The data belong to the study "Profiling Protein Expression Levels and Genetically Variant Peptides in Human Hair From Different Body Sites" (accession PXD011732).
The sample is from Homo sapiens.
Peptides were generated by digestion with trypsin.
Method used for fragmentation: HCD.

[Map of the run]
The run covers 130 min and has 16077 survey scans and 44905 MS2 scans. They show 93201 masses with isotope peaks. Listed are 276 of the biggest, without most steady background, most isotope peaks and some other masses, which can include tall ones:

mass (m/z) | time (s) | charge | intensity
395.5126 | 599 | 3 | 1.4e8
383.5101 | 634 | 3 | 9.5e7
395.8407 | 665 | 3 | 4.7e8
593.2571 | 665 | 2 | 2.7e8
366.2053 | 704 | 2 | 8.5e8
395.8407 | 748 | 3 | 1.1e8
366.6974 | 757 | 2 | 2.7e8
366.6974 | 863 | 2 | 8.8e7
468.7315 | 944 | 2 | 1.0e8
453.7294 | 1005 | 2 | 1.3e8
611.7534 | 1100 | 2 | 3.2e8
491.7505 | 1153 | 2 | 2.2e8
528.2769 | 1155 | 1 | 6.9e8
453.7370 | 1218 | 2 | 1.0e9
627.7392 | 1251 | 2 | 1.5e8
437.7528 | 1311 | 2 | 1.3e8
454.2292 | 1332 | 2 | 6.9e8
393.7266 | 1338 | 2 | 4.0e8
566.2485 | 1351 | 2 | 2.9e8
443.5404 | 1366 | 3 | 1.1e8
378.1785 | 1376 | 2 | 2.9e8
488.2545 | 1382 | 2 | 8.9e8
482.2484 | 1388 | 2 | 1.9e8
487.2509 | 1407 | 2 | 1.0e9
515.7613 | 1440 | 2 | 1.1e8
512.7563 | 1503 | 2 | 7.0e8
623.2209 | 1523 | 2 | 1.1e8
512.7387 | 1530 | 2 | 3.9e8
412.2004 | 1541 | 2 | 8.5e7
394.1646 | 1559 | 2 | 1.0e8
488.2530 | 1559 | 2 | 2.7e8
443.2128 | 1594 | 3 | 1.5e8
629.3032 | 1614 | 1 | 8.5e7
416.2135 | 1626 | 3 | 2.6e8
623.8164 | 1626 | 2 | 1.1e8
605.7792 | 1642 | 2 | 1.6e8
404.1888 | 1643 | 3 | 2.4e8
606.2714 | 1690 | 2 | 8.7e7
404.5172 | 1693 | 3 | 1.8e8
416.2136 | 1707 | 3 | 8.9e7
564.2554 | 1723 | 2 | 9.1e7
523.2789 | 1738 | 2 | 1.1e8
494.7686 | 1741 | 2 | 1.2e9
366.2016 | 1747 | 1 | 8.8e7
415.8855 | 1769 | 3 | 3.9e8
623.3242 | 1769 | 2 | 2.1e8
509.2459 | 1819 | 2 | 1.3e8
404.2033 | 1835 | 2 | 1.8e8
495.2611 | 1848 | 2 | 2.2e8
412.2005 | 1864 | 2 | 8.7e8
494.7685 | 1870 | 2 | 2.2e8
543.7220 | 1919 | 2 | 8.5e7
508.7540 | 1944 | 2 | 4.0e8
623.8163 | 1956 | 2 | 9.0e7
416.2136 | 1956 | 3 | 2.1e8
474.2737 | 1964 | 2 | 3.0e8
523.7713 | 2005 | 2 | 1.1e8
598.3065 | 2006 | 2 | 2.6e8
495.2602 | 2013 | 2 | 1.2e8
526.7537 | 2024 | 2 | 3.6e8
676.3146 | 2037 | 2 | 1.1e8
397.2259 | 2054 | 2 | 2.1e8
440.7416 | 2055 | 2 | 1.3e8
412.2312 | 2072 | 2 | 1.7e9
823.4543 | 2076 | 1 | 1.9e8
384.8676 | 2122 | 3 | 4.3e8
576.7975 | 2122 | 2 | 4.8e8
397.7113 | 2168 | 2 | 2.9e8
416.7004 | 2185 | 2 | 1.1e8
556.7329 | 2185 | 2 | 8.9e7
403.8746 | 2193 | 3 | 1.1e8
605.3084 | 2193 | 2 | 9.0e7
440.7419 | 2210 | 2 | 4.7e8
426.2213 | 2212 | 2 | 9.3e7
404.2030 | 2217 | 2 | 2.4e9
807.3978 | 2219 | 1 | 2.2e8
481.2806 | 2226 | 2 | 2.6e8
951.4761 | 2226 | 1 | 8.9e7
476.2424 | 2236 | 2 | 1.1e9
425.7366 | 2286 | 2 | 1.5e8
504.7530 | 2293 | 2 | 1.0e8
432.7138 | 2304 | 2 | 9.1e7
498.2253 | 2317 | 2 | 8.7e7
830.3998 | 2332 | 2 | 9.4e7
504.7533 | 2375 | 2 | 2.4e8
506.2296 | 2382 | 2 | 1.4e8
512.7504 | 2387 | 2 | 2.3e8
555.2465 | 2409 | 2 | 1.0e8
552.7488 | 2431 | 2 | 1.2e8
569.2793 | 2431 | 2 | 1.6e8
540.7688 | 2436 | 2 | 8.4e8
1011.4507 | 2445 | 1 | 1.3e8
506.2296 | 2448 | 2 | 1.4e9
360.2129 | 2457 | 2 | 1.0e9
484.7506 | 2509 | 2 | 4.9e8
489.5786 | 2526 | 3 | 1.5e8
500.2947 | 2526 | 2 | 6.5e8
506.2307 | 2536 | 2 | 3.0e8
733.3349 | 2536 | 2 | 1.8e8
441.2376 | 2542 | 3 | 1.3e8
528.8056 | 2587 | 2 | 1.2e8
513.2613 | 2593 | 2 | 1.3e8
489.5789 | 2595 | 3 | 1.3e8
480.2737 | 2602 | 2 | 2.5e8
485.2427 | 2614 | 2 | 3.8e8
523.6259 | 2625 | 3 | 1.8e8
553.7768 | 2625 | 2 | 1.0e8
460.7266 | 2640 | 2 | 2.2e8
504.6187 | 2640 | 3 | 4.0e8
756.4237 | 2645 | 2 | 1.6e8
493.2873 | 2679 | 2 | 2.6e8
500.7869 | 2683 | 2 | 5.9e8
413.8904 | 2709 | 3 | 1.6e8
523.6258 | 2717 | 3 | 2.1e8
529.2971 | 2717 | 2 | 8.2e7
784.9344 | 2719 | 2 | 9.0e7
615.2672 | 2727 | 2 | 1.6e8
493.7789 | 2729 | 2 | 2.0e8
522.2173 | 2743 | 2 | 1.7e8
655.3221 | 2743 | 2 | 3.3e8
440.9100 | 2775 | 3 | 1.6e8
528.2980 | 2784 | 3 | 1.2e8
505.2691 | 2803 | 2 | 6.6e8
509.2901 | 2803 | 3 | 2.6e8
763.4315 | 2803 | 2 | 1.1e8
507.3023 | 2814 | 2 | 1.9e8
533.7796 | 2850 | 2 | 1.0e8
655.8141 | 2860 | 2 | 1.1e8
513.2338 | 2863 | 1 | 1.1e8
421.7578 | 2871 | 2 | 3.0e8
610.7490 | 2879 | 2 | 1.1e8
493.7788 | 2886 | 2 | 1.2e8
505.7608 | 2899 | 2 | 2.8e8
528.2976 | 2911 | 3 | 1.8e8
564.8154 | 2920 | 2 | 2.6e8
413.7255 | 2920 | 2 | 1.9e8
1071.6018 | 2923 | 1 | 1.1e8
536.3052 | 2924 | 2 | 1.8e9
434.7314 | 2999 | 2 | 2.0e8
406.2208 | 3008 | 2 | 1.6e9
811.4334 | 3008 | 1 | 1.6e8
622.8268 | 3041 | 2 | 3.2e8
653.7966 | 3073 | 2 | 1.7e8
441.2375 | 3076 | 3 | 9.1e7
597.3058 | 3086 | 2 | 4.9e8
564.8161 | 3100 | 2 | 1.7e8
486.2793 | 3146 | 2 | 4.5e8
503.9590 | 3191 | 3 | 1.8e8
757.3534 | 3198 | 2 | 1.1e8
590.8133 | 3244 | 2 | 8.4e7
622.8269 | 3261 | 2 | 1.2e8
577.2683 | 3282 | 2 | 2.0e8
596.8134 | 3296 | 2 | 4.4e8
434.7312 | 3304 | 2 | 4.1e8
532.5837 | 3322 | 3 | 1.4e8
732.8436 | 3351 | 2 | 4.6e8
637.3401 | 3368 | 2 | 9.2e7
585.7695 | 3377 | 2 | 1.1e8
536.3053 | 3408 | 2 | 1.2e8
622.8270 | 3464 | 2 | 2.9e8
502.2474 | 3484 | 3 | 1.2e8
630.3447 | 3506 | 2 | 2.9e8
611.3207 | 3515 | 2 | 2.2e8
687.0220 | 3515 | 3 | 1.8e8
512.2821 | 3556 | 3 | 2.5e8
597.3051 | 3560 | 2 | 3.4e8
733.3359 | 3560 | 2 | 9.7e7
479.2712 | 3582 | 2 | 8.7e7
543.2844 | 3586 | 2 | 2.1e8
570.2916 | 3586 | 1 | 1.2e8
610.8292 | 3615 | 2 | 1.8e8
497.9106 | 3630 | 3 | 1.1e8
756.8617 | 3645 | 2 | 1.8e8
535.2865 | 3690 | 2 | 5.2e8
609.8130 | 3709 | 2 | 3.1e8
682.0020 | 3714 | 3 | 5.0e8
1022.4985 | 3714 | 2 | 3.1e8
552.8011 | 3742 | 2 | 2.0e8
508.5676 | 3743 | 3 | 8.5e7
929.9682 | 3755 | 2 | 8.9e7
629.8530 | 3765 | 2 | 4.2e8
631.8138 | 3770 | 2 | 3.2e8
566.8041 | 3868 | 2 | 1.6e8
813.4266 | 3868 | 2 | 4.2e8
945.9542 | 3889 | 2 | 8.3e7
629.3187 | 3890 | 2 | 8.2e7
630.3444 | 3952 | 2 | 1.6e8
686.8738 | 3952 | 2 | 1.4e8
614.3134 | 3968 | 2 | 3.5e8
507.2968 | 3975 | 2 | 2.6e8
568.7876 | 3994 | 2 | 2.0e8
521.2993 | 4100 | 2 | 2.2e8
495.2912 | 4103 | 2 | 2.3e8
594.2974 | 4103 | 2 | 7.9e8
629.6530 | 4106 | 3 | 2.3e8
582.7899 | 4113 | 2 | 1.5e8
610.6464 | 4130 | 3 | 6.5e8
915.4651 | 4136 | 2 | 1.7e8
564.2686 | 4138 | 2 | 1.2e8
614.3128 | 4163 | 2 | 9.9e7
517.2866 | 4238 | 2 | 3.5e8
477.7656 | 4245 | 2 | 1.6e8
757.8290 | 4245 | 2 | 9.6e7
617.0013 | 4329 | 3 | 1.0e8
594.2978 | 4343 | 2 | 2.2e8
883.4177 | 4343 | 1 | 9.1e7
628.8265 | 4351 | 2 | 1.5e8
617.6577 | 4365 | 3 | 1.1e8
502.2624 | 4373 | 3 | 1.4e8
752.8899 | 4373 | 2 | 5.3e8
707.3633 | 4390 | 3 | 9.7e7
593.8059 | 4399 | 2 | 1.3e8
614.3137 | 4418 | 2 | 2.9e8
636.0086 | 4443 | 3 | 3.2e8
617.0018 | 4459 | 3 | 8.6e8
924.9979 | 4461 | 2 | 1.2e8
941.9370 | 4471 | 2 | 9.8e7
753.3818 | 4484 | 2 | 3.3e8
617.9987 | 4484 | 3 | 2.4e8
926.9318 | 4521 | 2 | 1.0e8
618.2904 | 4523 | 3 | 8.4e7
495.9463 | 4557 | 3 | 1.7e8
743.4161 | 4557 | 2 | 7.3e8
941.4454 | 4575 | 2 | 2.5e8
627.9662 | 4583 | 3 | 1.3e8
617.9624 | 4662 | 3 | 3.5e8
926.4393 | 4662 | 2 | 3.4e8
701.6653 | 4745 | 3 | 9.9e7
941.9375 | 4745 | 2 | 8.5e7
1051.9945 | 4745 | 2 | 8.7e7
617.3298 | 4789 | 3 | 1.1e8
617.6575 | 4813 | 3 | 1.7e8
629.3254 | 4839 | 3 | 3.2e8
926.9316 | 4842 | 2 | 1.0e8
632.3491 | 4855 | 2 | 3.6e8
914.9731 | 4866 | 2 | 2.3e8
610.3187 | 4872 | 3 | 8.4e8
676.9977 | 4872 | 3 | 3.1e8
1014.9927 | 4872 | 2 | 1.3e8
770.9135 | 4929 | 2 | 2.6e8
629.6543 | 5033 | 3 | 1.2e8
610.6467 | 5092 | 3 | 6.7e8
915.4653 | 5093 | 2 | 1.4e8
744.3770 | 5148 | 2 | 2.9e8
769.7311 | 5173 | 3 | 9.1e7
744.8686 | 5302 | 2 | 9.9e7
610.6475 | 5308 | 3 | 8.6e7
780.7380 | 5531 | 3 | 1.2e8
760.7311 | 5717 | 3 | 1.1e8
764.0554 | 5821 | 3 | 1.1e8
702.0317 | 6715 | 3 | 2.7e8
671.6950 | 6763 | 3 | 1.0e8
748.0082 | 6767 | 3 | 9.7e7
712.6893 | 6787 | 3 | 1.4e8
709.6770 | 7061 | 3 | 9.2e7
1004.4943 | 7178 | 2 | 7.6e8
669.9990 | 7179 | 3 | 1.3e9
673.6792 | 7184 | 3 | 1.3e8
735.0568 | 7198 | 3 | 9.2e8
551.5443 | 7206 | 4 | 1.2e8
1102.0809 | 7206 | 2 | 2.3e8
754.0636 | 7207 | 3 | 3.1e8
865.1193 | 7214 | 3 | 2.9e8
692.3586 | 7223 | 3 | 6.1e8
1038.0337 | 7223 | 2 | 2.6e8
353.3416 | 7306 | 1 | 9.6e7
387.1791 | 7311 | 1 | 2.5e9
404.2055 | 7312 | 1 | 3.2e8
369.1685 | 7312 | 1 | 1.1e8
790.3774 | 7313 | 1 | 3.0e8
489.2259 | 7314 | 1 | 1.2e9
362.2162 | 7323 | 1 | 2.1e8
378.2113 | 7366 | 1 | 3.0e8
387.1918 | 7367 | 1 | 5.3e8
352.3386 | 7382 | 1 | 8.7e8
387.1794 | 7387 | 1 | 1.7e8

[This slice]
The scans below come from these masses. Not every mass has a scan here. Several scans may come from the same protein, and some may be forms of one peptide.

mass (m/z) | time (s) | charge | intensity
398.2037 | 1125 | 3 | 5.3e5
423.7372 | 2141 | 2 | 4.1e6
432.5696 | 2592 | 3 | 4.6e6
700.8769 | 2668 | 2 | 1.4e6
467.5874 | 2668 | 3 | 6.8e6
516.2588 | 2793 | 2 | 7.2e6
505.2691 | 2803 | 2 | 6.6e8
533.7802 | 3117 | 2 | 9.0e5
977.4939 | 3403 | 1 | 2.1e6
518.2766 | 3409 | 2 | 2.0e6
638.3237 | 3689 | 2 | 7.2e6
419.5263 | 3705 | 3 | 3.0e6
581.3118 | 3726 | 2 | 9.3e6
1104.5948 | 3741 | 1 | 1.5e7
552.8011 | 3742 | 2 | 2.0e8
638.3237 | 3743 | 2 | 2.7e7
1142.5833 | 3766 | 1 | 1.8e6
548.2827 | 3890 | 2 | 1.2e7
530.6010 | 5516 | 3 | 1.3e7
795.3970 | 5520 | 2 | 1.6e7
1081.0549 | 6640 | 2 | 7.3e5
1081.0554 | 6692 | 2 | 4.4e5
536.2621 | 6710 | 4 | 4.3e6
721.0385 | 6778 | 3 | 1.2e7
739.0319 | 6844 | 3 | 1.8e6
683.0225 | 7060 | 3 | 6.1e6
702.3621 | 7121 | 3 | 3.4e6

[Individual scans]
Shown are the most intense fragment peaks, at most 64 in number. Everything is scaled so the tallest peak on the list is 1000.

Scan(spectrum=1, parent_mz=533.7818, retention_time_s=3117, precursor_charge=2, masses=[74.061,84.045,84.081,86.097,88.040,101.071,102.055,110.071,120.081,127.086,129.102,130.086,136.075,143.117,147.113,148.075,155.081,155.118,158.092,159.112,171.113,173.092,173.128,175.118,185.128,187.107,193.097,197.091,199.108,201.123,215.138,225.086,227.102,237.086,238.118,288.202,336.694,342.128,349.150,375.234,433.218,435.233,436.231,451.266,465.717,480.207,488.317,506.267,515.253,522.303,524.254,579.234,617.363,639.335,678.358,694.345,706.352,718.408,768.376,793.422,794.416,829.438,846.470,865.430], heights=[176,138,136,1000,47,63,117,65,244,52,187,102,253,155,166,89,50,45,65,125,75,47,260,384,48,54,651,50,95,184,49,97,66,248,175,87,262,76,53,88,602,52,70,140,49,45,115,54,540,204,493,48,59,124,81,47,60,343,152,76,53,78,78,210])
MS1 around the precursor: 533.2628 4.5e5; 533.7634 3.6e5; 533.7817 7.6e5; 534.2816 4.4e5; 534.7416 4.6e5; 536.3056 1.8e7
Peak identities: imm T 74.061 | imm E-H2O 84.045 | imm L/I 86.097 | imm Q 101.071 | imm E 102.055 | imm Y 136.075 | y1-NH3+ 158.092 | y1+ 175.118 | a1+ 193.097 | y2+ 288.202 | b2+ 349.150 | y3+ 375.234 | y4+ 488.317 | b4+ 579.234 | y5+ 617.363 | y6+ 718.408 | y7-NH3+ 829.438 | y7+ 846.470
Peptide call: (cam)-YQTELSLR
Probability: 90%

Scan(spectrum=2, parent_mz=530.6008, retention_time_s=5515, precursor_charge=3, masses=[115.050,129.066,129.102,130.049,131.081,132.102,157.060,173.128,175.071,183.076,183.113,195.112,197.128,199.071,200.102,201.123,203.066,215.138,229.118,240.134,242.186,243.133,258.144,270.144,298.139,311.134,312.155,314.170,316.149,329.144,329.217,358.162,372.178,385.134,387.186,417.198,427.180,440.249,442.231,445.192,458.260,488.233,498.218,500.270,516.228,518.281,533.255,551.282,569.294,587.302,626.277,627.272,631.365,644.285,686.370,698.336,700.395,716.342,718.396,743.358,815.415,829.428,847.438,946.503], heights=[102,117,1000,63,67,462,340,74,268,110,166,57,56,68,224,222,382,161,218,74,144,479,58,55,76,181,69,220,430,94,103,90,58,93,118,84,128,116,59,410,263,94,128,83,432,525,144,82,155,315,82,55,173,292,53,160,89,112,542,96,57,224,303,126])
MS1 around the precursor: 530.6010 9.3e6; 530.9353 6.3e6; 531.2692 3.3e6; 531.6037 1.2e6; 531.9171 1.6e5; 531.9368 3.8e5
Peak identities: y1+ 132.102 | internal SL-CO 173.128 | a2+ 175.071 | internal SL-H2O 183.113 | internal AQ 200.102 | internal SL 201.123 | b2+ 203.066 | internal DL 229.118 | internal KE-H2O 240.134 | internal LK 242.186 | y2-H2O+ 243.133 | internal KE 258.144 | b3-H2O+ 298.139 | internal EAQ-H2O 311.134 | internal LEA 314.170 | b3+ 316.149 | internal EAQ 329.144 | internal SLK 329.217 | internal DLE 358.162 | y3-H2O+ 372.178 | internal KEE 387.186 | a4+ 417.198 | b4-H2O+ 427.180 | internal LEAQ 442.231 | b4+ 445.192 | internal ESLK 458.260 | a5+ 488.233 | b5-H2O+ 498.218 | y4-H2O+ 500.270 | b5+ 516.228 | y4+ 518.281 | b6-H2O+ 626.277 | y5+ 631.365 | b6+ 644.285 | y6+ 718.396 | b7+ 743.358 | y7-H2O+ 829.428 | y7+ 847.438 | y8+ 946.503
Peptide call: SDLEAQVESLKEEL
Probability: 99%

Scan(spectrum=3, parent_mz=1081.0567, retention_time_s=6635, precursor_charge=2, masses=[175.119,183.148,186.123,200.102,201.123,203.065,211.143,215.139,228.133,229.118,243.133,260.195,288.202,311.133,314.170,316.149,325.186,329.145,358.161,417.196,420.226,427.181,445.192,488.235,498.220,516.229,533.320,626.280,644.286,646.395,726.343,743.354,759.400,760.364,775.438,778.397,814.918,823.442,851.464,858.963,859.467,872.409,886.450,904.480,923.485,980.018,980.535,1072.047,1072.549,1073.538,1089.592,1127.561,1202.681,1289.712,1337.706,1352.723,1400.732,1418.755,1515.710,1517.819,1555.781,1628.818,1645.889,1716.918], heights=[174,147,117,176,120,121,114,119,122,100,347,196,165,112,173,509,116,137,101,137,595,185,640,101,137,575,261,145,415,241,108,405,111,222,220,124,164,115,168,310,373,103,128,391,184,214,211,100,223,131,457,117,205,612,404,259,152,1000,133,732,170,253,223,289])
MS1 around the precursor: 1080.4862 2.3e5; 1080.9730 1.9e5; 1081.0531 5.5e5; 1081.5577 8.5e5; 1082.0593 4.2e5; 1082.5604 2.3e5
Peak identities: internal AQ 200.102 | internal SL 201.123 | b2+ 203.065 | internal LE-CO 215.139 | internal QV 228.133 | internal DL 229.118 | internal LE 243.133 | y2+ 260.195 | internal EAQ-H2O 311.133 | internal LEA 314.170 | b3+ 316.149 | internal EAQ 329.145 | internal DLE 358.161 | a4+ 417.196 | y3+ 420.226 | b4-H2O+ 427.181 | b4+ 445.192 | a5+ 488.235 | b5-H2O+ 498.220 | b5+ 516.229 | b6-H2O+ 626.280 | b6+ 644.286 | y5+ 646.395 | b7+ 743.354 | y6+ 775.438 | y13++ 823.442 | y14++ 858.963 | y14++ iso1 859.467 | b8+ 872.409 | y7+ 904.480 | y15++ 923.485 | y16++ 980.018 | precursor-H2O++ 1072.047 | precursor-NH3++ 1072.549 | y8+ 1089.592 | y9+ 1202.681 | y10+ 1289.712 | y11-H2O+ 1400.732 | y11+ 1418.755 | b13+ 1515.710 | y12+ 1517.819 | b14+ 1628.818 | y13+ 1645.889 | y14+ 1716.918
Peptide call: SDLEAQVESLK(cam)EELLC(cam)LK
Probability: 45%
Could also be: SDLEAQVESLK(cam)EELIC(cam)LK (45%)
The sequence fits with Ile and with Leu.

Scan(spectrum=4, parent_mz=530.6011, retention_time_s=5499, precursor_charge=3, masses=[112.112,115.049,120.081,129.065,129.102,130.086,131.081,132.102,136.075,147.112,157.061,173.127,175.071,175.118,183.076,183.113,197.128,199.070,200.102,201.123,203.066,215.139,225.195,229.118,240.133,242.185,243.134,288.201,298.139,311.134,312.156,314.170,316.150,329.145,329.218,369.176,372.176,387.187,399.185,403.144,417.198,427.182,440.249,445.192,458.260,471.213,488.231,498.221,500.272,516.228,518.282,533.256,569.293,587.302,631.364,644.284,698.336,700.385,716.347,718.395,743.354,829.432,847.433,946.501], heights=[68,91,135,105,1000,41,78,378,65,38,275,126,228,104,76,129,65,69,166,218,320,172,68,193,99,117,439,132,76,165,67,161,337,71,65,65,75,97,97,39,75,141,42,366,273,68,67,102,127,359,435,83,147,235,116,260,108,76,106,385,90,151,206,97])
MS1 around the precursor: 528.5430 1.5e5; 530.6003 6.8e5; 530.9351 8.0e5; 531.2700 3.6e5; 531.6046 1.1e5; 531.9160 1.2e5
The same precursor as scan 2 and at about the same time. Recurring here: that scan's b6+, b7+, y1+, y4+, y5+, y6+, y7+ and y8+.
Peak identities: y1+ 132.102 | internal SL-CO 173.127 | a2+ 175.071 | internal SL-H2O 183.113 | internal AQ 200.102 | internal SL 201.123 | b2+ 203.066 | internal DL 229.118 | internal LK 242.185 | y2-H2O+ 243.134 | b3-H2O+ 298.139 | internal EAQ-H2O 311.134 | internal LEA 314.170 | b3+ 316.150 | internal EAQ 329.145 | internal SLK 329.218 | internal KEE-H2O 369.176 | y3-H2O+ 372.176 | internal KEE 387.187 | a4+ 417.198 | b4-H2O+ 427.182 | b4+ 445.192 | internal ESLK 458.260 | a5+ 488.231 | b5-H2O+ 498.221 | y4-H2O+ 500.272 | b5+ 516.228 | y4+ 518.282 | y5+ 631.364 | b6+ 644.284 | y6-H2O+ 700.385 | y6+ 718.395 | b7+ 743.354 | y7-H2O+ 829.432 | y7+ 847.433 | y8+ 946.501
Peptide call: SDLEAQVESLKEEL
Probability: 99%

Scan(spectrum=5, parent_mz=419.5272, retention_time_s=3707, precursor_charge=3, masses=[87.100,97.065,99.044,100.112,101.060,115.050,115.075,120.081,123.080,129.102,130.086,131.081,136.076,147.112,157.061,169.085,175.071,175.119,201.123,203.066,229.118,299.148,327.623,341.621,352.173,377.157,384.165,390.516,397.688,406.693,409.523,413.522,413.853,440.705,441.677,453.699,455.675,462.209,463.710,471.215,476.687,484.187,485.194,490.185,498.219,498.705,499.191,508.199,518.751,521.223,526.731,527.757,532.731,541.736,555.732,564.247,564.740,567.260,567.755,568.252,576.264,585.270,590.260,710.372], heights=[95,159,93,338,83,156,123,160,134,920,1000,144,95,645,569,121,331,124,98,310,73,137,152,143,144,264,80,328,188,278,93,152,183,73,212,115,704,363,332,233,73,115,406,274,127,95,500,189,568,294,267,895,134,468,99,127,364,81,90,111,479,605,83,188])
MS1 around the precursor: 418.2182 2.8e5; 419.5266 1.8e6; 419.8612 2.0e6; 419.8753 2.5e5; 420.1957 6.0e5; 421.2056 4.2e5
Peak identities: y1-H2O+ 129.102 | y1-NH3+ 130.086 | y1+ 147.112 | a2+ 175.071 | b2+ 203.066 | y9+++ 352.173 | y10+++ 390.516 | precursor-H2O+++ 413.522 | precursor-NH3+++ 413.853 | y8-H2O++ 462.209 | y8++ 471.215 | y9-H2O++ 518.751 | y9++ 527.757 | y10-H2O++ 576.264 | y10++ 585.270
Peptide call: SDLEAQVESLK and a calcium ion in place of two protons (+37.947 Da), position not fixed by the fragments
Probability: 25%

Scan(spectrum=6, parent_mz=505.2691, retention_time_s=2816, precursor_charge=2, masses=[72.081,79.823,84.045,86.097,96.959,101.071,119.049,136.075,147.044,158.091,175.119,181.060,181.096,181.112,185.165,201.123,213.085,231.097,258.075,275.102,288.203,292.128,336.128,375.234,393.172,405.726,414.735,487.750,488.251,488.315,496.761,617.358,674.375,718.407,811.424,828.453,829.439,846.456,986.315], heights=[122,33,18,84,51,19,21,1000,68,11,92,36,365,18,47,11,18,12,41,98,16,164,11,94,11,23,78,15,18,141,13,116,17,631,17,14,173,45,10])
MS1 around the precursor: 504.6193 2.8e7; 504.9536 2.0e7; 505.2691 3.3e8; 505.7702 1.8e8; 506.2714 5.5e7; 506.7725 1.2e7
Against scan 1, the neutral mass is about 57.03 Da lighter. The peaks in common include that scan's y1+, y2+, y3+, y4+, y5+, y6+ and y7+. Moved by the same mass: scan 1's b2+ to 292.128.
Peak identities: imm E-H2O 84.045 | imm L/I 86.097 | imm Q 101.071 | imm Y 136.075 | y1-NH3+ 158.091 | y1+ 175.119 | internal LS 201.123 | internal TE-H2O 213.085 | internal TE 231.097 | b2-NH3+ 275.102 | y2+ 288.203 | b2+ 292.128 | y3+ 375.234 | b3+ 393.172 | y7-H2O++ 414.735 | y4+ 488.315 | precursor-NH3++ 496.761 | y5+ 617.358 | y6+ 718.407 | y7-H2O+ 828.453 | y7-NH3+ 829.439 | y7+ 846.456
Peptide call: YQTELSLR
Probability: 99%

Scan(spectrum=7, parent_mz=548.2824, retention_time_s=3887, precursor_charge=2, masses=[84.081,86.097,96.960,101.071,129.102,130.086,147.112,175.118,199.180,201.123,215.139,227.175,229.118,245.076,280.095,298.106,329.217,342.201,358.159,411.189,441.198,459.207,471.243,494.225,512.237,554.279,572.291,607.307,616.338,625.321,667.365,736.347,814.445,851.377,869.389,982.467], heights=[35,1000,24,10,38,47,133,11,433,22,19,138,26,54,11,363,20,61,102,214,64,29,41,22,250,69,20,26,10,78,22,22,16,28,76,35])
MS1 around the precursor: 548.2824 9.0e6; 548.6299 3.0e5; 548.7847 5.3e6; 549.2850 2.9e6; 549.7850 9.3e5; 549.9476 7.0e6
Peak identities: imm K-NH3 84.081 | imm L/I 86.097 | y1-H2O+ 129.102 | y1-NH3+ 130.086 | y1+ 147.112 | a2+ 199.180 | internal LD-CO 201.123 | internal LT 215.139 | b2+ 227.175 | internal LD 229.118 | internal DE 245.076 | y2-H2O+ 280.095 | y2+ 298.106 | b3+ 342.201 | internal LDE 358.159 | y3+ 411.189 | internal DELT 459.207 | b4+ 471.243 | y4-H2O+ 494.225 | y4+ 512.237 | y5-H2O+ 607.307 | y5+ 625.321 | b6-H2O+ 667.365 | y6-H2O+ 736.347 | y7-H2O+ 851.377 | y7+ 869.389 | y8+ 982.467
Peptide call: ILDELTLC(triox)K
Probability: 90%

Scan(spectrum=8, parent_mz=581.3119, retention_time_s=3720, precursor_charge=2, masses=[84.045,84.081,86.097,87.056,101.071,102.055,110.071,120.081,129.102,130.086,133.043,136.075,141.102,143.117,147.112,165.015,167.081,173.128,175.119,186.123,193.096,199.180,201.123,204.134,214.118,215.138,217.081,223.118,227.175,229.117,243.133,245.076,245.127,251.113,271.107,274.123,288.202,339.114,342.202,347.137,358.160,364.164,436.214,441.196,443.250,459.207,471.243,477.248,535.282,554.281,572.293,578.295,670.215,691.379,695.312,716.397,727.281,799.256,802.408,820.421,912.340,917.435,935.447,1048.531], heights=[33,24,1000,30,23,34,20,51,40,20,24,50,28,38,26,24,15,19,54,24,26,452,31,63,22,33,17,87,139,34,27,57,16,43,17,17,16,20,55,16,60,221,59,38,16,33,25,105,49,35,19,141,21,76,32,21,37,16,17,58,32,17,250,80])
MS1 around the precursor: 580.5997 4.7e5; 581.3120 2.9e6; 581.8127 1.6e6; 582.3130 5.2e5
Peak identities: none made
Peptide call: unknown

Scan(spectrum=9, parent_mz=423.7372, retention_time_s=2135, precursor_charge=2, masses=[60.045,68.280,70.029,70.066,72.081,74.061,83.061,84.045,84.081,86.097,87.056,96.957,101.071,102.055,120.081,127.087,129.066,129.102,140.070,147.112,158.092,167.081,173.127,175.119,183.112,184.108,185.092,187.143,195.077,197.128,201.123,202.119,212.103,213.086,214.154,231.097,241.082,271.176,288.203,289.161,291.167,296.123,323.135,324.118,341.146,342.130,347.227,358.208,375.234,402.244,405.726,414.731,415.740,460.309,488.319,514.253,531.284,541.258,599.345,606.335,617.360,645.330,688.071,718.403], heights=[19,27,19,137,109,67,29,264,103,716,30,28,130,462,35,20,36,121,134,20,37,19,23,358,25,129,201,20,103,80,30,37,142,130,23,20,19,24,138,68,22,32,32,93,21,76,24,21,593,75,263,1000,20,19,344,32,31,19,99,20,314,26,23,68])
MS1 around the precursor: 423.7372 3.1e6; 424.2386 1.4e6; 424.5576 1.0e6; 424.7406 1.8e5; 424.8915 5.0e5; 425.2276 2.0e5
Compared with scan 6, this peptide measures about 163.06 Da lighter. Recurring here: that scan's y1+, y2+, y3+, y4+, y5+ and y6+.
Peak identities: imm S 60.045 | imm T 74.061 | imm E-H2O 84.045 | imm L/I 86.097 | a1+ 101.071 | imm E 102.055 | y1-NH3+ 158.092 | internal LS-CO 173.127 | y1+ 175.119 | internal LS-H2O 183.112 | internal LS 201.123 | a2+ 202.119 | b2-H2O+ 212.103 | b2-NH3+ 213.086 | internal TE 231.097 | y2-NH3+ 271.176 | y2+ 288.203 | b3-H2O+ 341.146 | b3-NH3+ 342.130 | y3-NH3+ 358.208 | y3+ 375.234 | precursor-H2O++ 414.731 | y4+ 488.319 | b5-H2O+ 541.258 | y5-H2O+ 599.345 | y5+ 617.360 | y6+ 718.403
Peptide call: QTELSLR
Probability: 99%

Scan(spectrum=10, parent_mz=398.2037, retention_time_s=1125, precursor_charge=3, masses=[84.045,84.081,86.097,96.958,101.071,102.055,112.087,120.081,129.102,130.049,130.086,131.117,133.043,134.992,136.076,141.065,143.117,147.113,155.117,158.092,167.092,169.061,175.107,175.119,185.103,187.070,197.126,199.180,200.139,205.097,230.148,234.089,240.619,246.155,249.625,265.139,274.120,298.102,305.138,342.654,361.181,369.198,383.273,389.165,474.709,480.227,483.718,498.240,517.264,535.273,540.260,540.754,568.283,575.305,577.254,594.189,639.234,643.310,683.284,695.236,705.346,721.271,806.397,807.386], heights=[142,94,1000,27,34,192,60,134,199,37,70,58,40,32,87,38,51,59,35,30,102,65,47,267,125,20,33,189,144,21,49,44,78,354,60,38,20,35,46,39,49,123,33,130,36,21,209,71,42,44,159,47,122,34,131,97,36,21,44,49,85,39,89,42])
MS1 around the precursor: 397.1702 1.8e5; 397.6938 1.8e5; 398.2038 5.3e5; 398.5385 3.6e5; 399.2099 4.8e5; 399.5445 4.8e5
Peak identities: imm E-H2O 84.045 | imm K-NH3 84.081 | imm L/I 86.097 | imm E 102.055 | imm R-NH3 112.087 | imm C(cam) 133.043 | y1-NH3+ 158.092 | y1+ 175.119 | internal N(deam)A 187.070 | a2+ 199.180 | internal TK 230.148 | y2+ 246.155 | internal LC(cam) 274.120 | y3+ 361.181 | b3-H2O+ 369.198 | y8-H2O++ 474.709 | y8++ 483.718 | y9++ 540.260 | y5+ 577.254 | y6+ 705.346 | y7+ 806.397
Peptide call: ILC(cam)TKSEN(deam)AR
Probability: 99%

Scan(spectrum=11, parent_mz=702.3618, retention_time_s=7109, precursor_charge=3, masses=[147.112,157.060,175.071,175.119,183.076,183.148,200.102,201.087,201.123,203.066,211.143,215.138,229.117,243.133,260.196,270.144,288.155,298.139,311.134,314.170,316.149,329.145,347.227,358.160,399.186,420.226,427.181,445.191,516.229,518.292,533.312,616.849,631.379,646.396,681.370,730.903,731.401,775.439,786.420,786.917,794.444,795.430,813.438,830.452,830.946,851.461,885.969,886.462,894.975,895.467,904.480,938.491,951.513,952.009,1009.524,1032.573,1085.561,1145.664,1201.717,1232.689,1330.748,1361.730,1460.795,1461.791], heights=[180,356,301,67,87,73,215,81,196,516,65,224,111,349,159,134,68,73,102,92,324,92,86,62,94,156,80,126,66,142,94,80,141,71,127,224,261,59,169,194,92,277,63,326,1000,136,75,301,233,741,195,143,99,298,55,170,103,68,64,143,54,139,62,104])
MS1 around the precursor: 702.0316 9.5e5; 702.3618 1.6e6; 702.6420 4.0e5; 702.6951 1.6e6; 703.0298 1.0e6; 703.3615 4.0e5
Peak identities: y1+ 147.112 | a2+ 175.071 | internal EA-H2O 183.076 | internal EA 201.087 | internal SL 201.123 | b2+ 203.066 | internal LE-CO 215.138 | internal DL 229.117 | internal LE 243.133 | y2+ 260.196 | a3+ 288.155 | b3-H2O+ 298.139 | internal LEA 314.170 | b3+ 316.149 | internal DLE 358.160 | y3+ 420.226 | b4-H2O+ 427.181 | b4+ 445.191 | b5+ 516.229 | y4+ 533.312 | y10++ 616.849 | y5+ 646.396 | y11++ 681.370 | y12++ 730.903 | y12++ iso1 731.401 | y6+ 775.439 | y13-H2O++ 786.420 | y13-NH3++ 786.917 | y13++ 795.430 | y14++ 830.946 | y7-H2O+ 886.462 | y15++ 895.467 | y7+ 904.480 | y16++ 952.009 | y17++ 1009.524 | y8+ 1032.573 | y9+ 1145.664 | y10+ 1232.689 | y11+ 1361.730 | y12+ 1460.795 | y12+ iso1 1461.791
Peptide call: SDLEAQ(deam)VESLKEELLC(cam)LK
Probability: 45%
Could also be: SDLEAQ(deam)VESLKEELIC(cam)LK (45%)
The sequence fits with Ile and with Leu.

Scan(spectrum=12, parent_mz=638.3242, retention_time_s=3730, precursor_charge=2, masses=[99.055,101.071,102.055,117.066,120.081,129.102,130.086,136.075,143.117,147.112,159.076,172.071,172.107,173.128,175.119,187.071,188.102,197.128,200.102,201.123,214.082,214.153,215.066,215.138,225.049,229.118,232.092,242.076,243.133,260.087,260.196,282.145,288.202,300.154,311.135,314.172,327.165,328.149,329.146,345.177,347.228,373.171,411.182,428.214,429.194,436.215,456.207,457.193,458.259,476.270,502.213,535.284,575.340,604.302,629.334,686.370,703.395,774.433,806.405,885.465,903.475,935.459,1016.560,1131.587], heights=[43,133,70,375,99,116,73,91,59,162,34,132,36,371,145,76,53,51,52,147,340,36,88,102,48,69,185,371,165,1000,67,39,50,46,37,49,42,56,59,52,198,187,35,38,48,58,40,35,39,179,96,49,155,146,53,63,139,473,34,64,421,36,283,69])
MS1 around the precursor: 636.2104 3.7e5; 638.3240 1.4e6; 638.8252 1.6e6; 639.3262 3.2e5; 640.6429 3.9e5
Peak identities: imm Q 101.071 | imm E 102.055 | a1+ 117.066 | y1-H2O+ 129.102 | y1-NH3+ 130.086 | y1+ 147.112 | internal AQ-CO 172.107 | internal SL-CO 173.128 | internal AQ 200.102 | internal SL 201.123 | internal LE-CO 215.138 | internal DL 229.118 | a2+ 232.092 | b2-H2O+ 242.076 | internal LE 243.133 | b2+ 260.087 | y2+ 260.196 | internal EAQ-H2O 311.135 | internal LEA 314.172 | internal EAQ 329.146 | a3+ 345.177 | y3+ 347.228 | b3+ 373.171 | internal EAQV 428.214 | internal DLEA 429.194 | y4-H2O+ 458.259 | y4+ 476.270 | b4+ 502.213 | y5+ 575.340 | y6-NH3+ 686.370 | y6+ 703.395 | y7+ 774.433 | y8-H2O+ 885.465 | y8+ 903.475 | y9+ 1016.560 | y10+ 1131.587
Peptide call: (cam)-SDLEAQVESLK
Probability: 70%

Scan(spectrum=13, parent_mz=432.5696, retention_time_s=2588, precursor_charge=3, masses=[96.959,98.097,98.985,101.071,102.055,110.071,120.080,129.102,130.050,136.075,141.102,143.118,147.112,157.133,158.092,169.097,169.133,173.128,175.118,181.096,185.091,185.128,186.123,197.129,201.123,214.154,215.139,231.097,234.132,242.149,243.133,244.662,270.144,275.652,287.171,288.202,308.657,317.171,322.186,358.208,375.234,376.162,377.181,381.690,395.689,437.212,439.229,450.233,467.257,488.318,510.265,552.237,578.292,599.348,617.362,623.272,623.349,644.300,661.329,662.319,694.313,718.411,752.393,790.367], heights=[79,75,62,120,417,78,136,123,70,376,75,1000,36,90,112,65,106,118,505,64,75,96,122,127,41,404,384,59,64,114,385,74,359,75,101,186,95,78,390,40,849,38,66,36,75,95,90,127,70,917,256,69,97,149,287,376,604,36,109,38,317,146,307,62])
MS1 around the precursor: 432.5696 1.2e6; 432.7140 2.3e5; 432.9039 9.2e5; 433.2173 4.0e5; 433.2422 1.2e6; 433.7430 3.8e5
Peak identities: imm Q 101.071 | imm E 102.055 | imm Y 136.075 | y1-NH3+ 158.092 | y1+ 175.118 | y4++ 244.662 | b2-NH3+ 270.144 | b2+ 287.171 | y2+ 288.202 | y3-NH3+ 358.208 | y3+ 375.234 | b6-H2O++ 395.689 | b3+ 450.233 | y4+ 488.318 | b4+ 578.292 | y5-H2O+ 599.348 | y5+ 617.362 | b5-H2O+ 661.329 | b5-NH3+ 662.319 | y6+ 718.411 | b6-H2O+ 790.367
Peptide call: (cam)-TKYQTELSLR
Probability: 35%
Could also be: TK(cam)YQTELSLR (35%)
Positional isomers that this scan does not fully resolve.

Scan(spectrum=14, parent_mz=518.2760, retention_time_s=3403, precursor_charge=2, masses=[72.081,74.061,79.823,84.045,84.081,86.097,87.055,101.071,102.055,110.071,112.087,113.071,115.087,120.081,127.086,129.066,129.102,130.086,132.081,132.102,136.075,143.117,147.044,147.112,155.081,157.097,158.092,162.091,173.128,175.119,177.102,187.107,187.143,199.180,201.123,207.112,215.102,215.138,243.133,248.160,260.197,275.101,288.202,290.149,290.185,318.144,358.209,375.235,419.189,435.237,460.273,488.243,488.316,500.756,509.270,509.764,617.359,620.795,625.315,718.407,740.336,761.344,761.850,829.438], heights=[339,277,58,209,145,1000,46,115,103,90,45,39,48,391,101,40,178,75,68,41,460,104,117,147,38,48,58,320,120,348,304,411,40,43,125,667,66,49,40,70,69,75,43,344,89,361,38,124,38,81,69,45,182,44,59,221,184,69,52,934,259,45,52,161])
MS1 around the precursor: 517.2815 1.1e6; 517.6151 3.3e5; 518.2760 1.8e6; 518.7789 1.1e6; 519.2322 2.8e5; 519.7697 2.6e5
Compared with scan 6, this peptide measures about 26.01 Da heavier. Recurring here: scan 6's y1+, y2+, y3+, y4+, y5+ and y6+. Shifted by that mass: scan 6's b2+ to 318.144, b3+ to 419.189.
Peak identities: imm T 74.061 | imm E-H2O 84.045 | imm L/I 86.097 | imm Q 101.071 | imm E 102.055 | imm R-NH3 112.087 | imm Y 136.075 | y1-NH3+ 158.092 | a1+ 162.091 | internal LS-CO 173.128 | y1+ 175.119 | internal LS 201.123 | internal EL-CO 215.138 | internal EL 243.133 | y2+ 288.202 | a2+ 290.149 | b2+ 318.144 | y3-NH3+ 358.209 | y3+ 375.235 | b3+ 419.189 | y4+ 488.316 | precursor-H2O++ 509.270 | precursor-NH3++ 509.764 | y5+ 617.359 | y6+ 718.407 | y7-NH3+ 829.438
Peptide call: (+26)-YQTELSLR
Probability: 85%

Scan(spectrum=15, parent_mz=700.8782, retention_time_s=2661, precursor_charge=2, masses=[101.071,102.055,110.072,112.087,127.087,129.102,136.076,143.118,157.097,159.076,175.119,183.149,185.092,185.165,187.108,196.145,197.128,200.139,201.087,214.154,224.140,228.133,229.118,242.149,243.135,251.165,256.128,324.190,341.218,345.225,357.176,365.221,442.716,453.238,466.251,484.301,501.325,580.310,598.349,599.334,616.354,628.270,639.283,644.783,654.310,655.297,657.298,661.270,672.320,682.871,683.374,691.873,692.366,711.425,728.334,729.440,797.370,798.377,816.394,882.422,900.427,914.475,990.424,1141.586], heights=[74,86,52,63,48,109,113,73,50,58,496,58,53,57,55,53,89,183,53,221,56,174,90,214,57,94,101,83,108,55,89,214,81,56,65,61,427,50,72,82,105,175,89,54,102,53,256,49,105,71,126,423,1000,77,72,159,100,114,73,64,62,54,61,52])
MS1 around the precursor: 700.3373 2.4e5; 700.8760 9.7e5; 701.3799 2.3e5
Peak identities: a1+ 101.071 | imm E 102.055 | imm R-NH3 112.087 | y1+ 175.119 | a2+ 214.154 | b2-H2O+ 224.140 | internal VE 229.118 | b2+ 242.149 | b3-NH3+ 324.190 | b3+ 341.218 | y6++ 365.221 | b4-NH3+ 453.238 | y8++ 466.251 | y4-NH3+ 484.301 | y4+ 501.325 | y10++ 580.310 | y5+ 616.354 | b6-H2O+ 654.310 | b6-NH3+ 655.297 | b6+ 672.320 | precursor-H2O++ 691.873 | precursor-NH3++ 692.366 | y6+ 729.440 | b8-H2O+ 882.422 | b8+ 900.427 | y8-NH3+ 914.475 | y10-H2O+ 1141.586
Peptide call: QLVESDIN(deam)GLRR
Probability: 99%

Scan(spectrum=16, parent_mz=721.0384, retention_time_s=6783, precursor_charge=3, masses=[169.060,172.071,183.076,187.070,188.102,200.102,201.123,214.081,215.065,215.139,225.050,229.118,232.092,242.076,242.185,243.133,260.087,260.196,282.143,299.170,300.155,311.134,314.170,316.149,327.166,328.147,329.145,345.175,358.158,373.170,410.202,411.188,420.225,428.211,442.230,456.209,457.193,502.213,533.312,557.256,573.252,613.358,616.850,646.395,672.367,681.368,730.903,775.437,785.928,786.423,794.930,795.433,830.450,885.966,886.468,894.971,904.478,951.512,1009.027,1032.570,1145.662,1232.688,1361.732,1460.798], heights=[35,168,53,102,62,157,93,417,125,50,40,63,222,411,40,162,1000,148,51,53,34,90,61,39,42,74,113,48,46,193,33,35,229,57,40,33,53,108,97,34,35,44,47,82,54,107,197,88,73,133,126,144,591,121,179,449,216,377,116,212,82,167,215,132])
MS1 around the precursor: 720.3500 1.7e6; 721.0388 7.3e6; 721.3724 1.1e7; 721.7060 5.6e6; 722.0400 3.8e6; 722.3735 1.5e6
Peak identities: internal AQ 200.102 | internal SL 201.123 | internal LE-CO 215.139 | internal DL 229.118 | a2+ 232.092 | b2-H2O+ 242.076 | y2-H2O+ 242.185 | internal LE 243.133 | b2+ 260.087 | y2+ 260.196 | internal AQV 299.170 | internal EAQ-H2O 311.134 | internal LEA 314.170 | internal VES 316.149 | internal EAQ 329.145 | a3+ 345.175 | internal DLE 358.158 | b3+ 373.170 | y3+ 420.225 | internal EAQV 428.211 | internal LEAQ 442.230 | b4+ 502.213 | y4+ 533.312 | b5+ 573.252 | y10++ 616.850 | y5+ 646.395 | y11-H2O++ 672.367 | y11++ 681.368 | y12++ 730.903 | y6+ 775.437 | y13-H2O++ 785.928 | y13-NH3++ 786.423 | y13++ 794.930 | y13++ iso1 795.433 | y14++ 830.450 | y15-H2O++ 885.966 | y7-H2O+ 886.468 | y15++ 894.971 | y7+ 904.478 | y16++ 951.512 | y17++ 1009.027 | y8+ 1032.570 | y9+ 1145.662 | y10+ 1232.688 | y11+ 1361.732 | y12+ 1460.798
Peptide call: (cam)-SDLEAQVESLKEELLC(cam)LK
Probability: 45%
Could also be: (cam)-SDLEAQVESLKEELIC(cam)LK (45%)
The sequence fits with Ile and with Leu.

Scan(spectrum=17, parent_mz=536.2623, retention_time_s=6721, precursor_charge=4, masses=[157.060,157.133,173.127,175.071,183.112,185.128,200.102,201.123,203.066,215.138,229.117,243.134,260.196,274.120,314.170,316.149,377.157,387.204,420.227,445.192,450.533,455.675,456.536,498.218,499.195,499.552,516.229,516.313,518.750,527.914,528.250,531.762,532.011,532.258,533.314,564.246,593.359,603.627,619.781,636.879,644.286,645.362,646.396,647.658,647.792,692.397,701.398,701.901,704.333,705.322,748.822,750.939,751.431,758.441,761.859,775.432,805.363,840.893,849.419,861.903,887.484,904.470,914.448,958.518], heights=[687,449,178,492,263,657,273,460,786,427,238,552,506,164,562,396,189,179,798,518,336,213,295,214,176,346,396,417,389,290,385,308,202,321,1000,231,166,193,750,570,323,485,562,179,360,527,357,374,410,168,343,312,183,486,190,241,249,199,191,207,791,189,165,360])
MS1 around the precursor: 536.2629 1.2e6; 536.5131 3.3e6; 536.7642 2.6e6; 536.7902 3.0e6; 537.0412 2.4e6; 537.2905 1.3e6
Peak identities: a2+ 175.071 | b2+ 203.066 | y2+ 260.196 | internal LEA 314.170 | b3+ 316.149 | internal LLC(cam) 387.204 | y3+ 420.227 | b4+ 445.192 | b5-H2O+ 498.218 | b5+ 516.229 | precursor-H2O++++ 531.762 | precursor-NH3++++ 532.011 | precursor-NH3++++ iso1 532.258 | y4+ 533.314 | b11++ 619.781 | b6+ 644.286 | y5+ 646.396 | b13++ 748.822 | y6+ 775.432 | b14++ 805.363 | y14++ 849.419 | b15++ 861.903 | y7+ 904.470
Peptide call: SDLEAQVESLKEELLC(cam)LK with a calcium ion in place of two protons (+37.947 Da); the site is not settled
Probability: 45%
Could also be: SDLEAQVESLKEELIC(cam)LK with a calcium ion in place of two protons (+37.947 Da) (unlocalised) (45%)
The sequence fits with Ile and with Leu.

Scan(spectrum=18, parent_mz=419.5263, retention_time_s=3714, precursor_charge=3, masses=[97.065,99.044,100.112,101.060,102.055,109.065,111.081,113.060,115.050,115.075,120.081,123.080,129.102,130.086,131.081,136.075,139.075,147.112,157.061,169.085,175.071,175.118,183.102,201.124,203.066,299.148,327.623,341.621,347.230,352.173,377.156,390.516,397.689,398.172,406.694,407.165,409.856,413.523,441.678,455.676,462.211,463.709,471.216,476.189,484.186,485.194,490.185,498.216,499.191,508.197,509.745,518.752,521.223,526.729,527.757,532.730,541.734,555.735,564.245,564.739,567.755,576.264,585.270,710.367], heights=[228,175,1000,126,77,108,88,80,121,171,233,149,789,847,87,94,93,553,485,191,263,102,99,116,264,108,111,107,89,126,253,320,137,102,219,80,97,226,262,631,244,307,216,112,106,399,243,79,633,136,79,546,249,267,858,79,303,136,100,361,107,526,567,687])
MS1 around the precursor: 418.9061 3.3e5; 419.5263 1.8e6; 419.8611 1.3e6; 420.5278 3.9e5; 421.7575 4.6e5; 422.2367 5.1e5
Peak identities: imm E 102.055 | y1-H2O+ 129.102 | y1-NH3+ 130.086 | y1+ 147.112 | a2+ 175.071 | b2+ 203.066 | y3+ 347.230 | y9+++ 352.173 | y10+++ 390.516 | y7-H2O++ 397.689 | y7++ 406.694 | precursor-H2O+++ 413.523 | y8-H2O++ 462.211 | y8++ 471.216 | b5-H2O+ 498.216 | y9-H2O++ 518.752 | y9++ 527.757 | y10-H2O++ 576.264 | y10++ 585.270
Peptide call: SDLEAQVESLK with a calcium ion in place of two protons (+37.947 Da); the site is not settled
Probability: 90%

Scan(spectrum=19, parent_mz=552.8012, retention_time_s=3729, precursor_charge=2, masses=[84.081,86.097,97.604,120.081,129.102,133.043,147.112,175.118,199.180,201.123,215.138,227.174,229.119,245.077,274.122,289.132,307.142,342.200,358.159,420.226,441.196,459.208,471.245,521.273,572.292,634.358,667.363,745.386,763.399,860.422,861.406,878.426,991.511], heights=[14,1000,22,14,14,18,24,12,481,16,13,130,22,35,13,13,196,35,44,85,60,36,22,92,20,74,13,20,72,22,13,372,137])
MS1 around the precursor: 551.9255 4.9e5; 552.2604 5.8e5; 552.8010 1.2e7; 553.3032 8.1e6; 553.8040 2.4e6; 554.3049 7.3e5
Relative to scan 7, the neutral mass is about 9.04 Da heavier. The peaks in common include scan 7's b2+, b3+, b4+ and y1+. Shifted by that mass: scan 7's y2+ to 307.142, y3+ to 420.226, y4+ to 521.273, y5+ to 634.358, y7+ to 878.426.
Peak identities: imm K-NH3 84.081 | imm L/I 86.097 | y1-H2O+ 129.102 | imm C(cam) 133.043 | y1+ 147.112 | a2+ 199.180 | internal LD-CO 201.123 | internal LT 215.138 | b2+ 227.174 | internal LD 229.119 | internal DE 245.077 | internal LC(cam) 274.122 | y2-H2O+ 289.132 | y2+ 307.142 | b3+ 342.200 | internal LDE 358.159 | y3+ 420.226 | internal DELT 459.208 | b4+ 471.245 | y4+ 521.273 | y5+ 634.358 | b6-H2O+ 667.363 | y6-H2O+ 745.386 | y6+ 763.399 | y7-H2O+ 860.422 | y7-NH3+ 861.406 | y7+ 878.426 | y8+ 991.511
Peptide call: ILDELTLC(cam)K
Probability: 99%

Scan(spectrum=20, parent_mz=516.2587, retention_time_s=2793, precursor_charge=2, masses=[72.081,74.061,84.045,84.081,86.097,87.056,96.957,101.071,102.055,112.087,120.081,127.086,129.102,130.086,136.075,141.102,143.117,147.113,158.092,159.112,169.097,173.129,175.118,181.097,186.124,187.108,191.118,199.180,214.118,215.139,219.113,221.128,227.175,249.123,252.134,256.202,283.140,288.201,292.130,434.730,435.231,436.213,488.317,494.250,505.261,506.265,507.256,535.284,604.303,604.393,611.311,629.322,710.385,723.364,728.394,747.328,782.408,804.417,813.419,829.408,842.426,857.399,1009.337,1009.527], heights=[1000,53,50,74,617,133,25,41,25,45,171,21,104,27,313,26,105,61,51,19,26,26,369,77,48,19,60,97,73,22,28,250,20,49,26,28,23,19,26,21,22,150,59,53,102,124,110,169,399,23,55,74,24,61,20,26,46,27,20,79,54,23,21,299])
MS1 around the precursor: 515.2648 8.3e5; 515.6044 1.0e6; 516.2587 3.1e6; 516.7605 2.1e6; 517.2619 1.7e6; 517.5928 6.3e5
Peak identities: imm T 74.061 | imm Q-NH3 84.045 | imm L/I 86.097 | imm Q 101.071 | imm R-NH3 112.087 | imm Y 136.075 | y1-NH3+ 158.092 | y1+ 175.118 | y2+ 288.201 | b2+ 292.130 | y7++ 434.730 | y7++ iso1 435.231 | y4+ 488.317 | precursor-H2O++ 507.256 | y6-NH3+ 723.364 | a7+ 829.408 | b7+ 857.399
Peptide call: YQTELSLR with a sodium ion in place of a proton (+21.982 Da); the site is not settled
Probability: 40%

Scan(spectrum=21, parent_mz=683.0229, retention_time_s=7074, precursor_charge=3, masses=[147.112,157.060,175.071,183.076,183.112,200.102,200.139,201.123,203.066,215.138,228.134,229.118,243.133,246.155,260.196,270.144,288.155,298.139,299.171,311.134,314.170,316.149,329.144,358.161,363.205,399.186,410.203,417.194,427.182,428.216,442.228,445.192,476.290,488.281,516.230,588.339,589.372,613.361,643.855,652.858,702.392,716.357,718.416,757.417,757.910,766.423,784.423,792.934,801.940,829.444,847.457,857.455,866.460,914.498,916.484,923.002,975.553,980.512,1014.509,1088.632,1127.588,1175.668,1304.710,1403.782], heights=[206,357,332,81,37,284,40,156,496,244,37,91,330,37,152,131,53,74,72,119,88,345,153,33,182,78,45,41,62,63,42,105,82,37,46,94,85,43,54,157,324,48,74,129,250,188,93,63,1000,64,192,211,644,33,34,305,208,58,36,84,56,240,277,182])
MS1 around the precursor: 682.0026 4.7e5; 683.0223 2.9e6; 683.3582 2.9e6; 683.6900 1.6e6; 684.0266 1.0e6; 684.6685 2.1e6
Peak identities: y1+ 147.112 | a2+ 175.071 | internal SL-H2O 183.112 | internal AQ 200.102 | internal QV-CO 200.139 | internal SL 201.123 | b2+ 203.066 | internal LE-CO 215.138 | internal QV 228.134 | internal DL 229.118 | internal LE 243.133 | y2+ 260.196 | a3+ 288.155 | b3-H2O+ 298.139 | internal AQV 299.171 | internal EAQ-H2O 311.134 | internal LEA 314.170 | b3+ 316.149 | internal EAQ 329.144 | internal DLE 358.161 | y3+ 363.205 | a4+ 417.194 | b4-H2O+ 427.182 | internal EAQV 428.216 | internal LEAQ 442.228 | b4+ 445.192 | y4+ 476.290 | y8++ 488.281 | b5+ 516.230 | y10++ 588.339 | y5+ 589.372 | y11-H2O++ 643.855 | y11++ 652.858 | y12++ 702.392 | y6+ 718.416 | y13-H2O++ 757.417 | y13-NH3++ 757.910 | y13++ 766.423 | y14-H2O++ 792.934 | y14++ 801.940 | y7-H2O+ 829.444 | y7+ 847.457 | y15-H2O++ 857.455 | y15++ 866.460 | y16-NH3++ 914.498 | y16++ 923.002 | y8+ 975.553 | y17++ 980.512 | y9+ 1088.632 | y10+ 1175.668 | y11+ 1304.710 | y12+ 1403.782
Peptide call: SDLEAQVESLKEELLCLK
Probability: 50%
Could also be: SDLEAQVESLKEELICLK (50%)
The sequence fits with Ile and with Leu.

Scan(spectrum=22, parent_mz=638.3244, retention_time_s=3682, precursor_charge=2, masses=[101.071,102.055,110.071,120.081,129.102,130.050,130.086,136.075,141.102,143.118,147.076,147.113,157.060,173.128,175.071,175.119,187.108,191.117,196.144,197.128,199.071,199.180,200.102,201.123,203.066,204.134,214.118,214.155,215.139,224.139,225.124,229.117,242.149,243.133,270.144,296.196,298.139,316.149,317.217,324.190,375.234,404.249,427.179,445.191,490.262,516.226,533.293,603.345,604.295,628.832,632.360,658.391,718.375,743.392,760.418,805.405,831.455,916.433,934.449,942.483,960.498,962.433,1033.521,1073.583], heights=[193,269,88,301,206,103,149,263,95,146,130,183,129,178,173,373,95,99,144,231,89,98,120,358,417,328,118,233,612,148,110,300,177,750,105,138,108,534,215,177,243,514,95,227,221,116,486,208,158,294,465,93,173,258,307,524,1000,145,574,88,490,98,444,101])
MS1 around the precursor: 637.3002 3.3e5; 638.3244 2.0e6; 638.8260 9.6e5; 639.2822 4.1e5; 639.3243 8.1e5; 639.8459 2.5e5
Peak identities: none made
Peptide call: no confident match

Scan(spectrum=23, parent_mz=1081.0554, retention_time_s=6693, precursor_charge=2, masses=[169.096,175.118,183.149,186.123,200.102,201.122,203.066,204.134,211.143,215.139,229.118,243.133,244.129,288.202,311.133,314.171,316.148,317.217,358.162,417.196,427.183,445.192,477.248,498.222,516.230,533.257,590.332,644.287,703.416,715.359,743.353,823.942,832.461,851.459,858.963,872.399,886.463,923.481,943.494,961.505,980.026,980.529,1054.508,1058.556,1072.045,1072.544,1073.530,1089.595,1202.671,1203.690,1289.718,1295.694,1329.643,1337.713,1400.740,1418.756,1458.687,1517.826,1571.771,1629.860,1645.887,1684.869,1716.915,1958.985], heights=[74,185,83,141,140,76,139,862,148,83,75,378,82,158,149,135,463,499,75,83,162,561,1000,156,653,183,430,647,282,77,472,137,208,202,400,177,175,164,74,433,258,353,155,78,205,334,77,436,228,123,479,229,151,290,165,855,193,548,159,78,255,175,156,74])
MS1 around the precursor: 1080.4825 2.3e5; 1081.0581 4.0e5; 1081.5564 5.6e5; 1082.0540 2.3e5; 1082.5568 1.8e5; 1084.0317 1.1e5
Peak identities: none made
Peptide call: unknown

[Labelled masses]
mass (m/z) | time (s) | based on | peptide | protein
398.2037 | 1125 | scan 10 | ILC(cam)TKSEN(deam)AR | KRT31 (or a close relative)
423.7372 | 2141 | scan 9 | QTELSLR | KRT31 (or a close relative)
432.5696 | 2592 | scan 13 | (cam)-TKYQTELSLR (only a guess) | KRT31 (or a close relative), if the peptide is right
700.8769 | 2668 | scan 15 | QLVESDIN(deam)GLRR | KRT31 (or a close relative)
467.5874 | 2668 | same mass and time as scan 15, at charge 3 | QLVESDIN(deam)GLRR | KRT31 (or a close relative)
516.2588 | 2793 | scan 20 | YQTELSLR + a sodium ion in place of a proton (+21.982 Da) (site open) (only a guess) | KRT31 (or a close relative), if the peptide is right
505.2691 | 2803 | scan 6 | YQTELSLR | KRT31 (or a close relative)
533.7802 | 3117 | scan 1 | (cam)-YQTELSLR | KRT31 (or a close relative)
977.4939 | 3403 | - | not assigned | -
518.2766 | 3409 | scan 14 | (+26)-YQTELSLR | KRT31 (or a close relative)
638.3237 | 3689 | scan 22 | not assigned | -
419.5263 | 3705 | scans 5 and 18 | SDLEAQVESLK and a calcium ion in place of two protons (+37.947 Da), position not fixed by the fragments | KRT31 (or a close relative)
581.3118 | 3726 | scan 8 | not assigned | -
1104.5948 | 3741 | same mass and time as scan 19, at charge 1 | ILDELTLC(cam)K | KRT31 (or a close relative)
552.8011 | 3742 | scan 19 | ILDELTLC(cam)K | KRT31 (or a close relative)
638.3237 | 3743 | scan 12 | (cam)-SDLEAQVESLK (uncertain) | KRT31 (or a close relative), if the peptide is right
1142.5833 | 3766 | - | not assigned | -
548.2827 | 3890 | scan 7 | ILDELTLC(triox)K | KRT31 (or a close relative)
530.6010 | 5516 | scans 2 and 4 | SDLEAQVESLKEEL | KRT31 (or a close relative)
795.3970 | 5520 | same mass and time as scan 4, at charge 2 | SDLEAQVESLKEEL | KRT31 (or a close relative)
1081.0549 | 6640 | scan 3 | SDLEAQVESLK(cam)EELLC(cam)LK (I or L uncertain) | KRT31 (or a close relative)
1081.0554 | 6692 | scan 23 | not assigned | -
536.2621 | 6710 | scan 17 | SDLEAQVESLKEELLC(cam)LK, carrying a calcium ion in place of two protons (+37.947 Da) at an undetermined site (I or L uncertain) | KRT31 (or a close relative)
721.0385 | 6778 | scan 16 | (cam)-SDLEAQVESLKEELLC(cam)LK (I or L uncertain) | KRT31 (or a close relative)
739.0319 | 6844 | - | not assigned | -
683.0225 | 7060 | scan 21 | SDLEAQVESLKEELLCLK (I or L uncertain) | KRT31 (or a close relative)
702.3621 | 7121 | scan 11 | SDLEAQ(deam)VESLKEELLC(cam)LK (I or L uncertain) | KRT31 (or a close relative)

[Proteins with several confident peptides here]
- Scans 1, 2, 3, 4, 6, 7, 9, 10, 11, 14, 15, 16, 17, 18, 19 and 21: 8 peptides of Keratin, type I cuticular Ha1 (KRT31, Q15323). These scans cover residues 117-126 and 145-191 of its 416 residues. 5 of the peptides could also come from a close relative. Scans 5, 12, 13 and 20 may belong here too.